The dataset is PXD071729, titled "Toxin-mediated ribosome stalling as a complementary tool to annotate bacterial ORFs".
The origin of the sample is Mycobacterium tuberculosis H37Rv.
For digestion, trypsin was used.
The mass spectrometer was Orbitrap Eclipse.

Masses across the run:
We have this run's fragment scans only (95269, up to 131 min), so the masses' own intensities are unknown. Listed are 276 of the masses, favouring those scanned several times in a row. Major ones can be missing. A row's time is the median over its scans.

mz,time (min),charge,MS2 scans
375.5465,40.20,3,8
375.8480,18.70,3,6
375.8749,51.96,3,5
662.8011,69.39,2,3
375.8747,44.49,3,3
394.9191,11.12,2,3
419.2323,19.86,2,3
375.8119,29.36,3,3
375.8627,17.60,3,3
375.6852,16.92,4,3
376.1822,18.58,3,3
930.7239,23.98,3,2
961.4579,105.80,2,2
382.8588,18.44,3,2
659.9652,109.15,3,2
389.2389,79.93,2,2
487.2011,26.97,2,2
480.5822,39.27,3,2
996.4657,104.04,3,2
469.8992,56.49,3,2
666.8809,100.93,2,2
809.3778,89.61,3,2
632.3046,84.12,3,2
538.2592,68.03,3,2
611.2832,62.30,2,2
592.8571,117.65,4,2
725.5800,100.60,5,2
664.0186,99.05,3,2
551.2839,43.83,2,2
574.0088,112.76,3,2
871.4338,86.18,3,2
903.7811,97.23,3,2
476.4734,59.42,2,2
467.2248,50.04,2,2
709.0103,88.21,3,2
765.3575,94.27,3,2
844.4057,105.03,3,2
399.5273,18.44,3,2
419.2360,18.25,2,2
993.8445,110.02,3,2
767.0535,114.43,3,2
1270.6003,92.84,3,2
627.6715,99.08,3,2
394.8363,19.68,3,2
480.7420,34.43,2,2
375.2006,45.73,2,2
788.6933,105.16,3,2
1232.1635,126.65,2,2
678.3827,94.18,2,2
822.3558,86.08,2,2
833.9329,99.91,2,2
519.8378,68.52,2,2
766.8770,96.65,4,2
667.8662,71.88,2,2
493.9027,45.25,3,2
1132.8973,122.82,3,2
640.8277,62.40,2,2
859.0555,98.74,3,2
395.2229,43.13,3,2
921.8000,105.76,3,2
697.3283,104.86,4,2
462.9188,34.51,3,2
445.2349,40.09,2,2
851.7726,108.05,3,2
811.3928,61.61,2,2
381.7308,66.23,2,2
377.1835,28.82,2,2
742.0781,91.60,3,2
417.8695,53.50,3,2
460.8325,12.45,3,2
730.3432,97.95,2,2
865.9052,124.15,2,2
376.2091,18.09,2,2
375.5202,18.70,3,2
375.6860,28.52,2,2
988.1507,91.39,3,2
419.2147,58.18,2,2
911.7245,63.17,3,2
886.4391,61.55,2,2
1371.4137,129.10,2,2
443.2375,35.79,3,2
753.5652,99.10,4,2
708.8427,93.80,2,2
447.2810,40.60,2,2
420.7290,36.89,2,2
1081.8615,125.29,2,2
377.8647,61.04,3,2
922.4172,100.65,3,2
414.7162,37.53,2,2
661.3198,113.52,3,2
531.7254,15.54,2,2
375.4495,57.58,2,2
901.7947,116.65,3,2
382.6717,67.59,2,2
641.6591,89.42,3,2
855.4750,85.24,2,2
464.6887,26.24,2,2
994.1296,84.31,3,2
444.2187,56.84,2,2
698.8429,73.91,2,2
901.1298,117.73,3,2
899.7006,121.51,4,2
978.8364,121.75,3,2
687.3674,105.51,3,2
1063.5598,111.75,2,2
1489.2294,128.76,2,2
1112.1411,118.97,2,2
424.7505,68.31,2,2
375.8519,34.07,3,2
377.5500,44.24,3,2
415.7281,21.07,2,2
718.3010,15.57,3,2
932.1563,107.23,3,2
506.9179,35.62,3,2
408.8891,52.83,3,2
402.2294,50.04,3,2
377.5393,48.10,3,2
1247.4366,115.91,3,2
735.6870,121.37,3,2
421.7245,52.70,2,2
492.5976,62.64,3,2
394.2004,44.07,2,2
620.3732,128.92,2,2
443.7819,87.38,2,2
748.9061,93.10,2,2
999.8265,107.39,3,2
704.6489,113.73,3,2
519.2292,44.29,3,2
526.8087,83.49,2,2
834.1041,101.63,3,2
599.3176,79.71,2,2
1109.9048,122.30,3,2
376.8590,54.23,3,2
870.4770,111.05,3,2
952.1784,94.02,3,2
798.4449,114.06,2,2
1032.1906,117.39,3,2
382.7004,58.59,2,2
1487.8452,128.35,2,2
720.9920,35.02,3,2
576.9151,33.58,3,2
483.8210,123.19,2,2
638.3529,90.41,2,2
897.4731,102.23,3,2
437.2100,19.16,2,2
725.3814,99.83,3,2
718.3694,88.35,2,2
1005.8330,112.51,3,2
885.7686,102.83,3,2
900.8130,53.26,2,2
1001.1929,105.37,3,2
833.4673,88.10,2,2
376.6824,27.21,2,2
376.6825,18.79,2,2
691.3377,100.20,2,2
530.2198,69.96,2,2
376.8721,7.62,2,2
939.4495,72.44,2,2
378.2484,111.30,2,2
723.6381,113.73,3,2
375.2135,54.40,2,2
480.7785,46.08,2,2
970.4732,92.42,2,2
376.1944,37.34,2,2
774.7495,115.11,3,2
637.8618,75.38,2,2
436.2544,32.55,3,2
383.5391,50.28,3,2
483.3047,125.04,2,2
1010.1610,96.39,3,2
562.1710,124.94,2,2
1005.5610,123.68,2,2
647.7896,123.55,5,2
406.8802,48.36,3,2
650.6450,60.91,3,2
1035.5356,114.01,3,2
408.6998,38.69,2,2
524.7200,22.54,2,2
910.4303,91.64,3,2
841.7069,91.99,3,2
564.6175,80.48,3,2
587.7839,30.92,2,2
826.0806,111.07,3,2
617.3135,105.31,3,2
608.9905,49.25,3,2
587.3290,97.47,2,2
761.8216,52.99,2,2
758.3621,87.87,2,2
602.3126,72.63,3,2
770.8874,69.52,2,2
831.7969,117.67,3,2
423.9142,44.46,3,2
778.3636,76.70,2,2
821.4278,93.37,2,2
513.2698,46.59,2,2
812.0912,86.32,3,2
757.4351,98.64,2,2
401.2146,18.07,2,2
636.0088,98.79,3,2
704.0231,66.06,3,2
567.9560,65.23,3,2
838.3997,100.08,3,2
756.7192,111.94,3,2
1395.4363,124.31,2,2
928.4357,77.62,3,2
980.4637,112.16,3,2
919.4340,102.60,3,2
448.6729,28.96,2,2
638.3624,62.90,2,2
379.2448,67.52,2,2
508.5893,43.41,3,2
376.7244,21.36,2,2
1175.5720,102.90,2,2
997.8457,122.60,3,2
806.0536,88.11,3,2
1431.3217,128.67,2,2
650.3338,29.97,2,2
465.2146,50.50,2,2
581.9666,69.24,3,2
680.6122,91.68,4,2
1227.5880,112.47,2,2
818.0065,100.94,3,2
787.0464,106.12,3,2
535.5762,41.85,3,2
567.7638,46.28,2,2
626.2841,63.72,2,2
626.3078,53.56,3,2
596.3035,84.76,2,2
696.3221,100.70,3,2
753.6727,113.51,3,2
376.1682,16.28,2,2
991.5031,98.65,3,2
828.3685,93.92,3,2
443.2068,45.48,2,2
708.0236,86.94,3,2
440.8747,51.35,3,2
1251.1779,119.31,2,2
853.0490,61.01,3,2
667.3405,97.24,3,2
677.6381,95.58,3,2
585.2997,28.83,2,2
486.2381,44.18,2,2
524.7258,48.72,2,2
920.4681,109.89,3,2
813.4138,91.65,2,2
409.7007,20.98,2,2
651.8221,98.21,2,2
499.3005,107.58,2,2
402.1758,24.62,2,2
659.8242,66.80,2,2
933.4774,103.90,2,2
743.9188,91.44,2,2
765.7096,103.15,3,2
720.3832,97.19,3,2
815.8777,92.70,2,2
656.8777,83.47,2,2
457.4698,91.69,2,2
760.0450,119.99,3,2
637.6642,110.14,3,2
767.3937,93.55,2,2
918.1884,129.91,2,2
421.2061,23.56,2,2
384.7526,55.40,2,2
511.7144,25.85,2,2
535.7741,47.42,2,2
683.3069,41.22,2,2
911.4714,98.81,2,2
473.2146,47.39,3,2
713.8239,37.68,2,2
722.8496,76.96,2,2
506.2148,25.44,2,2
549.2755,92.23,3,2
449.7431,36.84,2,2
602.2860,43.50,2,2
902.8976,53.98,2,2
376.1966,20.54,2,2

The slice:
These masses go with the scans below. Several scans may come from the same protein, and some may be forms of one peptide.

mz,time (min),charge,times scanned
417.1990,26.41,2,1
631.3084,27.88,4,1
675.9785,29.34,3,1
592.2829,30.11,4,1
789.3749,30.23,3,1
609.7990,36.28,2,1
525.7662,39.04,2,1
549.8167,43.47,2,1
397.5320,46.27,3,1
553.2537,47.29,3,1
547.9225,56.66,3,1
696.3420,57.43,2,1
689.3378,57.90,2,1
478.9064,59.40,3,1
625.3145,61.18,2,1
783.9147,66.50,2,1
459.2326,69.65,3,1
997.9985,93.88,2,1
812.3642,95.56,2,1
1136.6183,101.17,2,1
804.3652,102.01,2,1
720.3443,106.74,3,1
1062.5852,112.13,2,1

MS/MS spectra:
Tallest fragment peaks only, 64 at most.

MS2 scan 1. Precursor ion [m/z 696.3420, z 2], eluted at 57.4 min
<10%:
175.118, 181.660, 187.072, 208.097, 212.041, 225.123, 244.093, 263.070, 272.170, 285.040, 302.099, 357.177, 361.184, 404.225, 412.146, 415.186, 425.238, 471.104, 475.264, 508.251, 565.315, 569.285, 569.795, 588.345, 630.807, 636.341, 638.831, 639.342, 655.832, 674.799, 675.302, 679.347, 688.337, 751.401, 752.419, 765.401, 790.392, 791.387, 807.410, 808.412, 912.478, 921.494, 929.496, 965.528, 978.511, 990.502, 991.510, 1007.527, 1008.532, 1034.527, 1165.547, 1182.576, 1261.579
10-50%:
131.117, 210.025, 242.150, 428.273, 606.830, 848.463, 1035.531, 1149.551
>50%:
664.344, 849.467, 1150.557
Fragment annotation: y1 at 175.118; y2 at 272.170; y3 at 428.273; y7 at 929.496; y9++ at 565.315; y10++ at 638.831; b2 at 263.070; y7-NH3 at 912.478; y10-CH4SO++ at 606.830; p-CH4SO++ at 664.344
Possible peptides:
1. DM(ox)TVC(cam)ILDRPR - 0.90
From: Fructose-1,6-bisphosphatase class 2 (glpX, P9WN21)
Another precursor seems to contribute: LQDGEPYLAGTAR [z=2] - b2 at 242.150; b3 at 357.177; y4 at 404.225; y5 at 475.264; y6 at 588.345; y8 at 848.463; y10 at 1034.527; y11 at 1149.551

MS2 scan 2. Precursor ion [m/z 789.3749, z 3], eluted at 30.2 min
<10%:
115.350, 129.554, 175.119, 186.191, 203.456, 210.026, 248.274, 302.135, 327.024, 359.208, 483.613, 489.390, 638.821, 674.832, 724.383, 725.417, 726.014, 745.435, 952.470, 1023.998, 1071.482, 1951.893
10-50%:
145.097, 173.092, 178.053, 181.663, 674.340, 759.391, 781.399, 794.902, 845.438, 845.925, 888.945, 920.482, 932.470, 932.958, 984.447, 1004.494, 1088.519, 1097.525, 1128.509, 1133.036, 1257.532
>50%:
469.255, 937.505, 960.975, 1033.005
Fragment annotation: y1 at 175.119; y3 at 359.208; y8 at 937.505; y8++ at 469.255; y11++ at 638.821; y12++ at 674.340; y14++ at 759.391; y15++ at 794.902; y16++ at 845.438; y17++ at 888.945; y18++ at 932.470; y19++ at 960.975; y20++ at 1004.494; y21++ at 1033.005; y22++ at 1097.525; y23++ at 1133.036; b2 at 173.092; b3 at 302.135; y8-NH3 at 920.482; y19-NH3++ at 952.470; y21-H2O++ at 1023.998; y22-H2O++ at 1088.519; a2 at 145.097
Possible peptides:
1. TAEGSGSSTAAVASHDPSHTRPSR - 0.99
From: Fructose-1,6-bisphosphatase class 2 (glpX, P9WN21)

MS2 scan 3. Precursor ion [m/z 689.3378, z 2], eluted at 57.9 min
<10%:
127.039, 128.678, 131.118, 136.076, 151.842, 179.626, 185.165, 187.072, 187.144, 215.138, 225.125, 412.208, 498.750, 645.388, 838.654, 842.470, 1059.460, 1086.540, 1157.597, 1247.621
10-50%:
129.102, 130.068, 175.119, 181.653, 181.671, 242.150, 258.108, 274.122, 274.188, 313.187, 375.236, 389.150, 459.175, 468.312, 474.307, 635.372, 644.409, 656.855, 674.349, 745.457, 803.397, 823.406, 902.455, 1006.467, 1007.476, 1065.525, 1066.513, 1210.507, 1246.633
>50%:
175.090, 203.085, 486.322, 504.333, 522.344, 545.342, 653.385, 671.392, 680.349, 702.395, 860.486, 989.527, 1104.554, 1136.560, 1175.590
Fragment annotation: y1 at 175.119; y2 at 274.188; y3 at 375.236; y4 at 474.307; y5 at 545.342; y6 at 644.409; y7 at 745.457; y8 at 860.486; y9 at 989.527; y10 at 1104.554; y11 at 1175.590; y12 at 1246.633; b2 at 203.085; b3 at 274.122; b4 at 389.150; y8-H2O at 842.470; y10-H2O at 1086.540; a2 at 175.090; internal AAD at 258.108
Possible peptides:
1. MAADEDTVAVTVR - 0.99
From: Sensor histidine kinase MtrB (mtrB, P9WGK9)
Another precursor seems to contribute: LQAYVEPSTDVR [z=2] - b2 at 242.150; b3 at 313.187; y6 at 674.349; y8 at 902.455; y9 at 1065.525; y10 at 1136.560

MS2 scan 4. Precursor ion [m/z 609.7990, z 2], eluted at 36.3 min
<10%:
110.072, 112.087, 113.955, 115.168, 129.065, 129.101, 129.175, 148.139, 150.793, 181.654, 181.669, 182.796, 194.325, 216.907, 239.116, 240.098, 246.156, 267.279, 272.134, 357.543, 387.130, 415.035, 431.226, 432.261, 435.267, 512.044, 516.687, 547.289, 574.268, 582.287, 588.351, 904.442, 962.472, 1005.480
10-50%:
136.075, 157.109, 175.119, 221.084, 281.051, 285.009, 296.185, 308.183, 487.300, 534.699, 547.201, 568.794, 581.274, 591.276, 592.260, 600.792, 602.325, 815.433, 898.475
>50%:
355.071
Fragment annotation: y1 at 175.119; y2 at 246.156; y4 at 487.300; y5 at 602.325; y7 at 815.433; y8 at 962.472; y1-H2O at 157.109; y8-CH4SO at 898.475; b2-H2O at 239.116; b2-NH3 at 240.098; b3-NH3 at 387.130; p-H2O++ at 600.792; R-NH3 immonium at 112.087
Possible peptides:
1. QQM(ox)NVDLQAR - 0.99
From: Uncharacterized protein Rv2297 (Rv2297, P9WLD9)

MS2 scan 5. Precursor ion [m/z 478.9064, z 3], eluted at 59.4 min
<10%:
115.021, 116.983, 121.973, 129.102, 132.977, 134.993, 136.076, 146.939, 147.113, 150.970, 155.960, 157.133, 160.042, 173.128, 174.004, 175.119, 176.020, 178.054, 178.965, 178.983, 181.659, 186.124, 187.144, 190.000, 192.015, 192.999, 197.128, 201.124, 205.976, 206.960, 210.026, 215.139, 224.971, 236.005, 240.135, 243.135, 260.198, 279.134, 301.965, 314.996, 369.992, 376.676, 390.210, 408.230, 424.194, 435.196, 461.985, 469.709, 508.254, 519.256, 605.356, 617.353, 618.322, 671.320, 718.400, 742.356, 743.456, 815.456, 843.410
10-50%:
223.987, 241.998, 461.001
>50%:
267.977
Fragment annotation: y1 at 175.119; y4 at 390.210; y5 at 519.256; y6 at 618.322; b2 at 243.135; a2 at 215.139
Possible peptides:
1. IEKEWMVEASGR - 0.90
From: Uncharacterized protein Rv2297 (Rv2297, P9WLD9)

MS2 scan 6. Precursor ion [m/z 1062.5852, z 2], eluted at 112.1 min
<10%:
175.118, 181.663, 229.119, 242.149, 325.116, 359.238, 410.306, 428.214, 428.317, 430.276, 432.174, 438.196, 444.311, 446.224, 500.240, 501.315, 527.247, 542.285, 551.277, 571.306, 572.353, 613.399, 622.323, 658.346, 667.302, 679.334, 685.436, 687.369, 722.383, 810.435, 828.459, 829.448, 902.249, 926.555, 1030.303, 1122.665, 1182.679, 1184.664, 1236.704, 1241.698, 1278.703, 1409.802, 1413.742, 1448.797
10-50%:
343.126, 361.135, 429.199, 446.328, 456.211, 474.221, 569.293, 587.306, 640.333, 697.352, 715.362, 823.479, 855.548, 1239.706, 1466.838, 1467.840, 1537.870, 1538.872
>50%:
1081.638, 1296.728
Fragment annotation: y1 at 175.118; y3 at 359.238; y4 at 430.276; y5 at 501.315; y6 at 572.353; y7 at 685.436; y9 at 855.548; y11 at 1081.638; y12 at 1182.679; y13 at 1239.706; y14 at 1296.728; y15 at 1409.802; y16 at 1466.838; y17 at 1537.870; b4 at 361.135; b5 at 474.221; b6 at 587.306; b7 at 658.346; b8 at 715.362; b9 at 828.459; y14-H2O at 1278.703; b4-H2O at 343.126; b5-H2O at 456.211; b6-H2O at 569.293; b7-H2O at 640.333; b8-H2O at 697.352; b9-H2O at 810.435; a5 at 446.224; a8 at 687.369; internal DL at 229.119; internal LAG at 242.149; y16 isotope at 1467.840; y17 isotope at 1538.872
Possible peptides:
1. SGTDLLAGIGGTPEGIIAAAAIR - 0.99
From: Fructose-1,6-bisphosphatase class 2 (glpX, P9WN21)

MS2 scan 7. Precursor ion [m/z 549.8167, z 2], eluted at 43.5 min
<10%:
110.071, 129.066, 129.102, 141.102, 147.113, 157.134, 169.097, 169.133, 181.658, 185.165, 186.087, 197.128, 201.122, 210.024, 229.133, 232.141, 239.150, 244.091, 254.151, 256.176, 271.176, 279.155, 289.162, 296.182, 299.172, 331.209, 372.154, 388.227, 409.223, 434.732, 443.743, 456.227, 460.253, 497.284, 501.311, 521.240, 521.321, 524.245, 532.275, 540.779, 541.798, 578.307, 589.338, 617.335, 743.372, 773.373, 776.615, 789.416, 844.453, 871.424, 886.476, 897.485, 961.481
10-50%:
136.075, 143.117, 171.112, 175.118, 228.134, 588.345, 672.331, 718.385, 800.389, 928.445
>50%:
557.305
Fragment annotation: y1 at 175.118; y2 at 232.141; y6 at 617.335; y7 at 718.385; y8 at 789.416; y9 at 886.476; y9++ at 443.743; y9-H2O++ at 434.732; a2 at 185.165
Possible peptides:
1. LVPATSVAQGR - 0.90
From: Transcriptional repressor Mce3R (mce3R, P95251)
Another precursor seems to contribute: GLGAGADPEVGR [z=2] - b2 at 171.112; b3 at 228.134; b4 at 299.172; y3 at 331.209; y4 at 460.253; y5 at 557.305; y6 at 672.331; y7 at 743.372; y8 at 800.389; y9 at 871.424; y10 at 928.445

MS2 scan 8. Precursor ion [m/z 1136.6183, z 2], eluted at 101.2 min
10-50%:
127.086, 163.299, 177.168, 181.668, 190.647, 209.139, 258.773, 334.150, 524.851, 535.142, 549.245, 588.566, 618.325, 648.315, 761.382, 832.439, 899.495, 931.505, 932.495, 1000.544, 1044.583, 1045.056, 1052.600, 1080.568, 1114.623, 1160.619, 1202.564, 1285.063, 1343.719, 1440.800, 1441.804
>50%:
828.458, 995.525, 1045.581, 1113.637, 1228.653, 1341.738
Fragment annotation: y5 at 618.325; y7 at 828.458; y8 at 899.495; y9 at 1000.544; y10 at 1113.637; y11 at 1228.653; y12 at 1341.738; y13 at 1440.800; b9 at 832.439; b10 at 931.505; b11 at 1044.583; y13 isotope at 1441.804
Possible peptides:
1. IAVGPDAAHVLDITAPISENIR - 0.90
From: Fructose-1,6-bisphosphatase class 2 (glpX, P9WN21)

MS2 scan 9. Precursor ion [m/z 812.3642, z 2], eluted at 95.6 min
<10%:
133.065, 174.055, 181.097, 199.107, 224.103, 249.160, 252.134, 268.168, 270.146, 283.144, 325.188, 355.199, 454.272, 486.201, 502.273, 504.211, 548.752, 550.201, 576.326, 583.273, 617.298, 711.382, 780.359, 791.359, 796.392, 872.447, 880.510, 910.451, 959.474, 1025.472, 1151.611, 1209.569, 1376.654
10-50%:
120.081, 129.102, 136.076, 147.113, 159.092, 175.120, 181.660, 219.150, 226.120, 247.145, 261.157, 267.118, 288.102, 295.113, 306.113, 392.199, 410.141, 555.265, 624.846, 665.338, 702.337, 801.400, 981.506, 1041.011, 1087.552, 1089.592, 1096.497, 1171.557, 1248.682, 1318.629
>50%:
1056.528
Fragment annotation: y1 at 147.113; y2 at 261.157; y3 at 392.199; y4 at 555.265; y5 at 702.337; y6 at 801.400; y7 at 872.447; y8 at 959.474; y9 at 1056.528; y10 at 1171.557; y11 at 1318.629; b3 at 306.113; y1-H2O at 129.102; b3-H2O at 288.102; b5-CH4SO at 504.211; b5-H2O at 550.201; internal VF-CO at 219.150; internal VF at 247.145; internal M(ox)F-CO at 267.118; internal M(ox)F at 295.113; internal PSAV at 355.199; internal M(ox)FD at 410.141; internal PSAVF at 502.273; internal PSAVFY at 665.338; F immonium at 120.081; Y immonium at 136.076
Possible peptides:
1. GTM(ox)FDPSAVFYMNK - 0.99
From: Fructose-1,6-bisphosphatase class 2 (glpX, P9WN21)

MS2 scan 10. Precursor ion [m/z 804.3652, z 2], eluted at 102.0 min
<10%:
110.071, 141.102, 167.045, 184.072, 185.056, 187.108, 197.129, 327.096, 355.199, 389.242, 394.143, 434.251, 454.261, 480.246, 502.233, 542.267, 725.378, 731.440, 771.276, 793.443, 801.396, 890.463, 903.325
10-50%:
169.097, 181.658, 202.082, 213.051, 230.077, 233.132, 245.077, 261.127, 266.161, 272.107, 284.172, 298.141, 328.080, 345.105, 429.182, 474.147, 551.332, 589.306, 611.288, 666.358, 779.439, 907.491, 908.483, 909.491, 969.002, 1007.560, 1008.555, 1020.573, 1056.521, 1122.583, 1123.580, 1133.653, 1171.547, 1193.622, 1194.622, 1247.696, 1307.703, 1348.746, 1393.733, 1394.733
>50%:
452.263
Against scan 9, this peptide measures about 16.00 Da lighter. The peaks in common include that scan's y6, y9 and y10.
Fragment annotation: y6 at 801.396; y8++ at 480.246; y9 at 1056.521; y10 at 1171.547; b3-H2O at 272.107
Possible peptides:
1. GTMFDPSAVFYMNK - 0.90
From: Fructose-1,6-bisphosphatase class 2 (glpX, P9WN21)
Another precursor seems to contribute: NDDEPAEMLSIADVEIDVPAHK [z=3] - b2 at 230.077; y2 at 284.172; b3 at 345.105; y4 at 452.263; b4 at 474.147; y5 at 551.332; y6 at 666.358; b7 at 771.276; y7 at 779.439; y8 at 908.483; y10 at 1122.583; y11 at 1193.622; y13 at 1393.733

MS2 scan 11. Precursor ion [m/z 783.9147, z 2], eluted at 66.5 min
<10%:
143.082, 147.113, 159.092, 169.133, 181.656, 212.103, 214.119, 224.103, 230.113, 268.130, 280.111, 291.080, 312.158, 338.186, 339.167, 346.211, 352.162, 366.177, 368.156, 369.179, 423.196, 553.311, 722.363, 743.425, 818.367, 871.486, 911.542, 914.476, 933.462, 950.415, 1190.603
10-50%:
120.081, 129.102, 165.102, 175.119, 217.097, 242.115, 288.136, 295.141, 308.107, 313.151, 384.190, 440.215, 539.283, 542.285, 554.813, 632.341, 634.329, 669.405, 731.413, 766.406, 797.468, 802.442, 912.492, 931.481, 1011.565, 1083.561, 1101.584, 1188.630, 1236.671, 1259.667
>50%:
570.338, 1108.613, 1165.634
Fragment annotation: y1 at 175.119; y5 at 570.338; y6 at 669.405; y7 at 797.468; y8 at 912.492; y9 at 1011.565; y10 at 1108.613; y10++ at 554.813; y11 at 1165.634; y12 at 1236.671; b2 at 143.082; b3 at 230.113; y5-NH3 at 553.311; b3-H2O at 212.103; b4-H2O at 313.151; b5-H2O at 384.190; internal PVD at 312.158; internal GPVD at 369.179; internal PVDQ at 440.215; internal PVDQV at 539.283
Possible peptides:
1. AASTAGPVDQVPNALR - 0.99
From: Sensor histidine kinase MtrB (mtrB, P9WGK9)
Another precursor seems to contribute: FC(cam)ASGLEAVNTAAQK [z=2] - y1 at 147.113; b2 at 308.107; y3 at 346.211; y6 at 632.341; y8 at 802.442; y9 at 931.481; y11 at 1101.584; y12 at 1188.630; y13 at 1259.667

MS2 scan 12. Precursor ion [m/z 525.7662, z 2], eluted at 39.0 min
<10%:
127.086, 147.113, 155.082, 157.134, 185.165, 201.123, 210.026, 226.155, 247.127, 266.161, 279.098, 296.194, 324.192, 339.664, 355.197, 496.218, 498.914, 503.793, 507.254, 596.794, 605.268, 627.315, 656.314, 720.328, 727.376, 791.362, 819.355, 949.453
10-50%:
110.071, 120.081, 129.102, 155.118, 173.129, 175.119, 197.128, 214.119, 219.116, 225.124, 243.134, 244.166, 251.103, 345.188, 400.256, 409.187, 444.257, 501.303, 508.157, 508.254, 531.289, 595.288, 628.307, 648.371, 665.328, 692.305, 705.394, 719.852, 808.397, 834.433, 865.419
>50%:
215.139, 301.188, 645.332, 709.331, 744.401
Fragment annotation: y1 at 175.119; y3 at 409.187; y4 at 508.254; y5 at 595.288; y6 at 709.331; y7 at 808.397; b2 at 243.134; y3-CH4SO at 345.188; y4-CH4SO at 444.257; y5-CH4SO at 531.289; y6-CH4SO at 645.332; y6-NH3 at 692.305; y7-CH4SO at 744.401; b2-H2O at 225.124; b3-H2O at 324.192; a2 at 215.139
Possible peptides:
1. ELVNSVSM(ox)R - 0.99
From: Fructose-1,6-bisphosphatase class 2 (glpX, P9WN21)

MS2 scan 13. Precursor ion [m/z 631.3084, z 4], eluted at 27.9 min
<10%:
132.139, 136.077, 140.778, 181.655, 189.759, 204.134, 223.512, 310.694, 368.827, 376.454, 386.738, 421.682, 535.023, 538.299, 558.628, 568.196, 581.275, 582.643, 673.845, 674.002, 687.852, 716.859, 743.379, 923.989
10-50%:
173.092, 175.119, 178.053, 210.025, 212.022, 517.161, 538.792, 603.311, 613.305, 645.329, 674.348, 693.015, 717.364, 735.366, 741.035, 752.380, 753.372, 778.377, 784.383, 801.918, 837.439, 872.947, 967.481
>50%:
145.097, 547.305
Relative to scan 2, this peptide measures about 156.10 Da heavier. Recurring here: that scan's b2 and y1. Shifted by that mass, divided by the ion's charge: scan 2's y8++ to 547.305 (y9++ here), y11++ to 716.859 (y12++ here), y12++ to 752.380 (y13++ here), y14++ to 837.439 (y15++ here), y15++ to 872.947 (y16++ here).
Fragment annotation: y1 at 175.119; y6++ at 386.738; y9++ at 547.305; y12++ at 716.859; y13++ at 752.380; y14++ at 801.918; y15++ at 837.439; y15+++ at 558.628; y16++ at 872.947; y19+++ at 674.002; y20+++ at 693.015; y22+++ at 741.035; b2 at 173.092; y9-H2O++ at 538.299; y9-NH3++ at 538.792; y13-H2O++ at 743.379; a2 at 145.097
Possible peptides:
1. TAEGSGSSTAAVASHDPSHTRPSRR - 0.99
From: Fructose-1,6-bisphosphatase class 2 (glpX, P9WN21)

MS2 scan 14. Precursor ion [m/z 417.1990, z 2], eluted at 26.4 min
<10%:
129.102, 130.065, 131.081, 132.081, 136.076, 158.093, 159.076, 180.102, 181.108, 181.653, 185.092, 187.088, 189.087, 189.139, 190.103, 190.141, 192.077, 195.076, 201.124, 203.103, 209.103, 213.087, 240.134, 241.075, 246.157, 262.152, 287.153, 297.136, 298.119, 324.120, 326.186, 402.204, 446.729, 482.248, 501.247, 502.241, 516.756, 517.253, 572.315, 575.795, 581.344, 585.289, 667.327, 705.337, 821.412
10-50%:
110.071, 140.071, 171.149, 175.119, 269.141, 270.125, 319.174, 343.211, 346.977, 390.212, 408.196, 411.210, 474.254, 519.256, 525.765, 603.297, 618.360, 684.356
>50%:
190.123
Fragment annotation: y1 at 175.119; y2 at 262.152; y3 at 319.174; y4 at 390.212; y5 at 519.256; y6 at 705.337; y1-NH3 at 158.093; y5-H2O at 501.247; b2-H2O at 297.136; b2-NH3 at 298.119; a2 at 287.153; p-H2O++ at 408.196
Possible peptides:
1. QWEAGSR - 0.99
From: Uncharacterized protein Rv2297 (Rv2297, P9WLD9)

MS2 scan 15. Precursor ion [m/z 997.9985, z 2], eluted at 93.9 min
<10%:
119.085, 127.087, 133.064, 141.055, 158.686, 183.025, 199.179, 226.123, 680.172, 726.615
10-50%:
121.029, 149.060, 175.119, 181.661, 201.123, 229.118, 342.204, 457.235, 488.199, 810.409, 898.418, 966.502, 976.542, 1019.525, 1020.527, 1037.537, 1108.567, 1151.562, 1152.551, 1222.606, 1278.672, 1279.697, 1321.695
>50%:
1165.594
Fragment annotation: none made
Possible peptides: unassigned
Seems to contain ions of: DLLDSGDIGAAGVSNYSLAR [z=2] - y1 at 175.119; b2 at 229.118; b3 at 342.204; y7 at 810.409; y9 at 966.502; y10 at 1037.537; y11 at 1108.567; y12 at 1165.594; y13 at 1278.672

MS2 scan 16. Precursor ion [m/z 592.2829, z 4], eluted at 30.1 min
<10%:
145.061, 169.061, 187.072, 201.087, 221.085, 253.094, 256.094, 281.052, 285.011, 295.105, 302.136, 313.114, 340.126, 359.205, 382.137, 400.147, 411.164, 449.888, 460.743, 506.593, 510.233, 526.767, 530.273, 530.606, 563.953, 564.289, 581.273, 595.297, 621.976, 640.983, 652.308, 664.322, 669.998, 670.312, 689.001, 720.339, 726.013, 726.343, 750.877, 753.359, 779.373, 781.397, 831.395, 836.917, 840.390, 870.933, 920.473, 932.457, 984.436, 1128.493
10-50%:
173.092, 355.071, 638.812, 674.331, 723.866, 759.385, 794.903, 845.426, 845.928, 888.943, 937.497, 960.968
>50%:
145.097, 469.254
Same neutral mass as scan 2, in a different charge state and at about the same time. Shared peaks include that scan's y11++, y12++, y14++, y15++, y16++, y17++, y18++ and y19++.
Fragment annotation: y3 at 359.205; y8 at 937.497; y8++ at 469.254; y9++ at 526.767; y10++ at 595.297; y11++ at 638.812; y12++ at 674.331; y12+++ at 449.888; y13++ at 723.866; y14++ at 759.385; y14+++ at 506.593; y15++ at 794.903; y15+++ at 530.273; y16++ at 845.426; y16+++ at 563.953; y17++ at 888.943; y18++ at 932.457; y18+++ at 621.976; y19++ at 960.968; y19+++ at 640.983; y20+++ at 669.998; y21+++ at 689.001; b2 at 173.092; b3 at 302.136; y8-NH3 at 920.473; y8-NH3++ at 460.743; y14-NH3++ at 750.877; y16-NH3++ at 836.917; a2 at 145.097; internal GS at 145.061; internal EG-H2O at 169.061; internal EG at 187.072; internal AE at 201.087; internal HD at 253.094; internal SHD at 340.126; internal ASHD at 411.164; y15+++ isotope at 530.606; y16+++ isotope at 564.289; y16++ isotope at 845.928
Possible peptides:
1. TAEGSGSSTAAVASHDPSHTRPSR - 0.99
From: Fructose-1,6-bisphosphatase class 2 (glpX, P9WN21)

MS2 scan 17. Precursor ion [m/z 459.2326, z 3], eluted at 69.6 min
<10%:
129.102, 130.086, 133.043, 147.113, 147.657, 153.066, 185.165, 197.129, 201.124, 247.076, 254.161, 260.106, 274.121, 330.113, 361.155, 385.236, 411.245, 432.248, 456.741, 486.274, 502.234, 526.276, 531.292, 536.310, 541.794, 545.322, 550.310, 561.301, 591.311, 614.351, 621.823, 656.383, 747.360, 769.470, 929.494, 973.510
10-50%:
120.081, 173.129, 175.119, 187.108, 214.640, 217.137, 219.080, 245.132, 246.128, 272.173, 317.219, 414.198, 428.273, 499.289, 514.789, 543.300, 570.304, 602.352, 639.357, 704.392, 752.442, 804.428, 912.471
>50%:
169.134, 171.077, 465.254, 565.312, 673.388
Against scan 1, this peptide measures about 15.99 Da lighter. Shared peaks include that scan's y1, y2, y3, y7 and y9++. Shifted by that mass: that scan's b2 to 247.076.
Fragment annotation: y1 at 175.119; y2 at 272.173; y3 at 428.273; y3++ at 214.640; y4 at 543.300; y5 at 656.383; y6 at 769.470; y6++ at 385.236; y7 at 929.494; y7++ at 465.254; y8++ at 514.789; y9++ at 565.312; b2 at 247.076; y2-H2O at 254.161; y3-NH3 at 411.245; y4-NH3 at 526.276; y5-NH3 at 639.357; y6-NH3 at 752.442; y7-NH3 at 912.471; y7-NH3++ at 456.741; y10-H2O++ at 621.823; b3-H2O at 330.113; a2 at 219.080; internal TV-CO at 173.129; internal TV at 201.124; internal C(cam)I-CO at 246.128; internal VC(cam) at 260.106; internal C(cam)I at 274.121; internal TVC(cam) at 361.155; internal VC(cam)IL at 486.274; internal C(cam)ILD at 502.234; C(cam) immonium at 133.043
Possible peptides:
1. DMTVC(cam)ILDRPR - 0.99
From: Fructose-1,6-bisphosphatase class 2 (glpX, P9WN21)

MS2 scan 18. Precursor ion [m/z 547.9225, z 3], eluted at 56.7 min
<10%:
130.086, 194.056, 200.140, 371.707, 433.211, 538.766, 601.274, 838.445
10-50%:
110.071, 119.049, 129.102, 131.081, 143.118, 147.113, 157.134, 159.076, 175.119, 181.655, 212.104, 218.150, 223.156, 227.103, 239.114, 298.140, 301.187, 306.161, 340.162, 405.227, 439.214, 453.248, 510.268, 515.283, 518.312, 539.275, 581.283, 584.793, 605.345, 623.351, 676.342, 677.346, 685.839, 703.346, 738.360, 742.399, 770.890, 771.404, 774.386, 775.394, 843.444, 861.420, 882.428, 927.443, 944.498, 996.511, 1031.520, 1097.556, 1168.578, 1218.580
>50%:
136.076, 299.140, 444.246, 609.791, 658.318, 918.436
Fragment annotation: y1 at 175.119; y2 at 306.161; y3 at 405.227; y4 at 518.312; y5 at 605.345; y6 at 742.399; y6++ at 371.707; y7 at 843.444; y8 at 944.498; y10++ at 581.283; y11 at 1218.580; y11++ at 609.791; y12++ at 658.318; y12+++ at 439.214; y11-NH3++ at 601.274; a2 at 299.140; internal PGG at 212.104; internal TTH at 340.162; H immonium at 110.071; Y immonium at 136.076
Possible peptides:
1. YYPGGC(cam)TTHSIVMR - 0.99
From: Fructose-1,6-bisphosphatase class 2 (glpX, P9WN21)
Another precursor seems to contribute: TGITTHIGSAGMAPEAK [z=3] - y1 at 147.113; b2 at 159.076; y2 at 218.150; y4 at 444.246; y5 at 515.283; y7 at 703.346; y8 at 774.386; y9 at 861.420; y10 at 918.436; b11 at 996.511; y11 at 1031.520; y12 at 1168.578

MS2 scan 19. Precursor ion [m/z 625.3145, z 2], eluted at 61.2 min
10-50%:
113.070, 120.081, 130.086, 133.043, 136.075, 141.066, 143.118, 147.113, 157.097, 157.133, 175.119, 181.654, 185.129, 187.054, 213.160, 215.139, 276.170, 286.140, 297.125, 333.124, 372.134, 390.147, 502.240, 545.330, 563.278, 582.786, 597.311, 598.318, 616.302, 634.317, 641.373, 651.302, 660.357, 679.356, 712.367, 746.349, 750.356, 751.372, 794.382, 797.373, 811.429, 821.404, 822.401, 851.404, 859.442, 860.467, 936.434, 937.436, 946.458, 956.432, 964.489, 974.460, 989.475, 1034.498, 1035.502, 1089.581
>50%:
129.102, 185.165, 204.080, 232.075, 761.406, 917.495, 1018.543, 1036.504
Fragment annotation: y1 at 147.113; y5 at 545.330; y6 at 660.357; y7 at 761.406; y8 at 860.467; y9 at 917.495; y10 at 1018.543; y11 at 1089.581; b2 at 232.075; b3 at 333.124; b4 at 390.147; y1-H2O at 129.102; y1-NH3 at 130.086; b4-H2O at 372.134; a1 at 133.043; a2 at 204.080; p-H2O++ at 616.302; internal GDL at 286.140
Possible peptides:
1. C(cam)ATGVTDGDLLK - 0.90
From: Fructose-1,6-bisphosphatase class 2 (glpX, P9WN21)

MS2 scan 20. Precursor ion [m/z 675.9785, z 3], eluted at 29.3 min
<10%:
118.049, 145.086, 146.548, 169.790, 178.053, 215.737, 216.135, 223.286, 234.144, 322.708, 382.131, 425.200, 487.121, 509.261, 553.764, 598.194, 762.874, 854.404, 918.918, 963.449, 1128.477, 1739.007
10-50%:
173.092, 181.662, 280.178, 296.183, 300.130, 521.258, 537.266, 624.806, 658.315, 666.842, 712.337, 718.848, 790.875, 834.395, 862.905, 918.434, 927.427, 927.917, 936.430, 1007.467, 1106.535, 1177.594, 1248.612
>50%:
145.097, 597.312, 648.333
Relative to scan 16, this peptide measures about 340.19 Da lighter. Shared peaks include scan 16's b2. Moved by the same mass, divided by the ion's charge: that scan's y8 to 597.312 (y5 here), y10++ to 425.200 (y7++ here), y13++ to 553.764 (y10++ here), y15++ to 624.806 (y12++ here), y17++ to 718.848 (y14++ here).
Fragment annotation: y5 at 597.312; y6 at 712.337; y7++ at 425.200; y8 at 936.430; y9 at 1007.467; y10 at 1106.535; y10++ at 553.764; y12 at 1248.612; y12++ at 624.806; y14++ at 718.848; y16++ at 790.875; y17++ at 834.395; y18++ at 862.905; y19++ at 927.427; b2 at 173.092; y8-H2O at 918.434; y18-NH3++ at 854.404; y19-NH3++ at 918.918; a2 at 145.097
Possible peptides:
1. TAEGSGSSTAAVASHDPSHTR - 0.99
From: Fructose-1,6-bisphosphatase class 2 (glpX, P9WN21)

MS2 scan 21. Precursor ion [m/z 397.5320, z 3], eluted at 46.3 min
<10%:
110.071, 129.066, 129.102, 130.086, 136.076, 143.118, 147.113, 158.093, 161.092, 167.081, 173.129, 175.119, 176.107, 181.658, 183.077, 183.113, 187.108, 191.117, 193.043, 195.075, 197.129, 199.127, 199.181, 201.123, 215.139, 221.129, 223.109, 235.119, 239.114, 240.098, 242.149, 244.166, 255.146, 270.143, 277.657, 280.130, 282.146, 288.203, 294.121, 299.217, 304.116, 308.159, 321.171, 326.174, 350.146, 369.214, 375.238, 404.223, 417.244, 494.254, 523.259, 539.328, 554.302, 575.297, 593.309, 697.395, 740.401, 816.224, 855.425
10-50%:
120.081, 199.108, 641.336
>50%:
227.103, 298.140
Fragment annotation: y1 at 175.119; y2 at 288.203; y3 at 417.244; y4 at 554.302; y4++ at 277.657; y5 at 641.336; y5++ at 321.171; y6 at 740.401; y7 at 855.425; y1-NH3 at 158.093; a2 at 221.129; a3 at 308.159; H immonium at 110.071; F immonium at 120.081
Possible peptides:
1. FTSDVSHELR - 0.99
From: Sensor histidine kinase MtrB (mtrB, P9WGK9)

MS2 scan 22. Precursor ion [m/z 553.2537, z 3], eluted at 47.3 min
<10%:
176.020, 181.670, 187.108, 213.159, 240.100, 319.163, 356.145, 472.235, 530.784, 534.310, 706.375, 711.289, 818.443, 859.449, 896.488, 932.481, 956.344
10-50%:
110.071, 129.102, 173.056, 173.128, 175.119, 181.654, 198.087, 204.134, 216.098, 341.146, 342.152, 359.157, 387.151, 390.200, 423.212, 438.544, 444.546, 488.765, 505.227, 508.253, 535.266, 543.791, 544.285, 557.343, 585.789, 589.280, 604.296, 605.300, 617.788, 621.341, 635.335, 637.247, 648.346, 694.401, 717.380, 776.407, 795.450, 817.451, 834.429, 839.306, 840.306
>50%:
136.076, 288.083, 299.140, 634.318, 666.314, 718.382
Relative to scan 18, this peptide measures about 15.99 Da heavier. Shared peaks include scan 18's y1. Shifted by that mass, divided by the ion's charge: that scan's y4 to 534.310, y5 to 621.341, y7 to 859.449, y10++ to 589.280, y11++ to 617.788.
Fragment annotation: y1 at 175.119; y4 at 534.310; y5 at 621.341; y7 at 859.449; y10++ at 589.280; y11++ at 617.788; y12++ at 666.314; y12+++ at 444.546; y5-CH4SO at 557.343; y6-CH4SO at 694.401; y7-CH4SO at 795.450; y8-NH3++ at 472.235; y11-CH4SO++ at 585.789; y12-CH4SO++ at 634.318; a2 at 299.140; H immonium at 110.071; Y immonium at 136.076
Possible peptides:
1. YYPGGC(cam)TTHSIVM(ox)R - 0.99
From: Fructose-1,6-bisphosphatase class 2 (glpX, P9WN21)
Another precursor seems to contribute: DGDVLVDADGK [z=2] - b2 at 173.056; y2 at 204.134; b3 at 288.083; y3 at 319.163; b4 at 387.151; y4 at 390.200; y5 at 505.227; y6 at 604.296; y7 at 717.380

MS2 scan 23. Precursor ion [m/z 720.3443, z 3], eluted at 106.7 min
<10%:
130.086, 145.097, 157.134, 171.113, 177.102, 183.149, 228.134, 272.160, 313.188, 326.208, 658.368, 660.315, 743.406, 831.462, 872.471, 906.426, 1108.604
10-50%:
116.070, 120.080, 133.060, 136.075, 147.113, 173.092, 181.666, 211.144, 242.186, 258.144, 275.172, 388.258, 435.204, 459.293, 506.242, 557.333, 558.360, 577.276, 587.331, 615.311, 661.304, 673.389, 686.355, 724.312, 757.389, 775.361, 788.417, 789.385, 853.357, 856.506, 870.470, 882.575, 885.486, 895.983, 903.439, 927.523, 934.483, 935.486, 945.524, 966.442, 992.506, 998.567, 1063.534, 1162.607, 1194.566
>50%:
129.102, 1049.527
Fragment annotation: y1 at 116.070; y3 at 326.208; b2 at 228.134; b8 at 906.426; y2-H2O at 211.144; F immonium at 120.080; Y immonium at 136.075
Possible peptides:
1. LNEYSAIDFTGDSSAVYPLP - 0.60
From: Fructose-1,6-bisphosphatase class 2 (glpX, P9WN21), if the peptide is right
Another precursor seems to contribute: LKPAFEGLAALGGFDDVALQK [z=3] - y1 at 147.113; b2 at 242.186; y2 at 275.172; y3 at 388.258; y4 at 459.293; y5 at 558.360; y6 at 673.389; b7 at 743.406; y7 at 788.417; y8 at 935.486; y9 at 992.506; b10 at 998.567; y10 at 1049.527; y11 at 1162.607

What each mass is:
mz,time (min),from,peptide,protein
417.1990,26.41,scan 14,QWEAGSR,Rv2297
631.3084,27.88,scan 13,TAEGSGSSTAAVASHDPSHTRPSRR,glpX
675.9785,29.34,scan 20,TAEGSGSSTAAVASHDPSHTR,glpX
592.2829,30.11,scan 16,TAEGSGSSTAAVASHDPSHTRPSR,glpX
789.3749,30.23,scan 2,TAEGSGSSTAAVASHDPSHTRPSR,glpX
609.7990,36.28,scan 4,QQM(ox)NVDLQAR,Rv2297
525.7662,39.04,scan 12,ELVNSVSM(ox)R,glpX
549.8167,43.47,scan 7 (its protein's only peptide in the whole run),LVPATSVAQGR,mce3R (rests on one peptide)
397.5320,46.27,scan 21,FTSDVSHELR,mtrB
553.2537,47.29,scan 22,YYPGGC(cam)TTHSIVM(ox)R,glpX
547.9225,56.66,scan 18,YYPGGC(cam)TTHSIVMR,glpX
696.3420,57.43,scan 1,DM(ox)TVC(cam)ILDRPR,glpX
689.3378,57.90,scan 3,MAADEDTVAVTVR,mtrB
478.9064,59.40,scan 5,IEKEWMVEASGR,Rv2297
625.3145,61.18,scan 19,C(cam)ATGVTDGDLLK,glpX
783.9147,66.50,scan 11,AASTAGPVDQVPNALR,mtrB
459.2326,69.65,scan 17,DMTVC(cam)ILDRPR,glpX
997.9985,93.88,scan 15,unknown,-
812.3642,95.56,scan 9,GTM(ox)FDPSAVFYMNK,glpX
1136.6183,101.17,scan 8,IAVGPDAAHVLDITAPISENIR,glpX
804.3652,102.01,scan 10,GTMFDPSAVFYMNK,glpX
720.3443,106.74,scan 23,LNEYSAIDFTGDSSAVYPLP (uncertain),"glpX, if the peptide is right"
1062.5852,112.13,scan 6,SGTDLLAGIGGTPEGIIAAAAIR,glpX

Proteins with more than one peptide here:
- Scans 1, 2, 6, 8, 9, 10, 12, 13, 16, 17, 18, 19, 20 and 22: 10 peptides of Fructose-1,6-bisphosphatase class 2 (glpX, P9WN21). These scans cover residues 2-26, 70-78, 138-173, 185-195, 229-251, 297-308 and 312-325 of its 362 residues. Scan 23 may belong here too.
- Scans 3, 11 and 21: 3 peptides of Sensor histidine kinase MtrB (mtrB, P9WGK9). These scans cover residues 140-155, 299-308 and 437-449 of its 567 residues.
- Scans 4, 5 and 14: 3 peptides of Uncharacterized protein Rv2297 (Rv2297, P9WLD9). These scans cover residues 45-54, 75-81 and 133-144 of its 150 residues.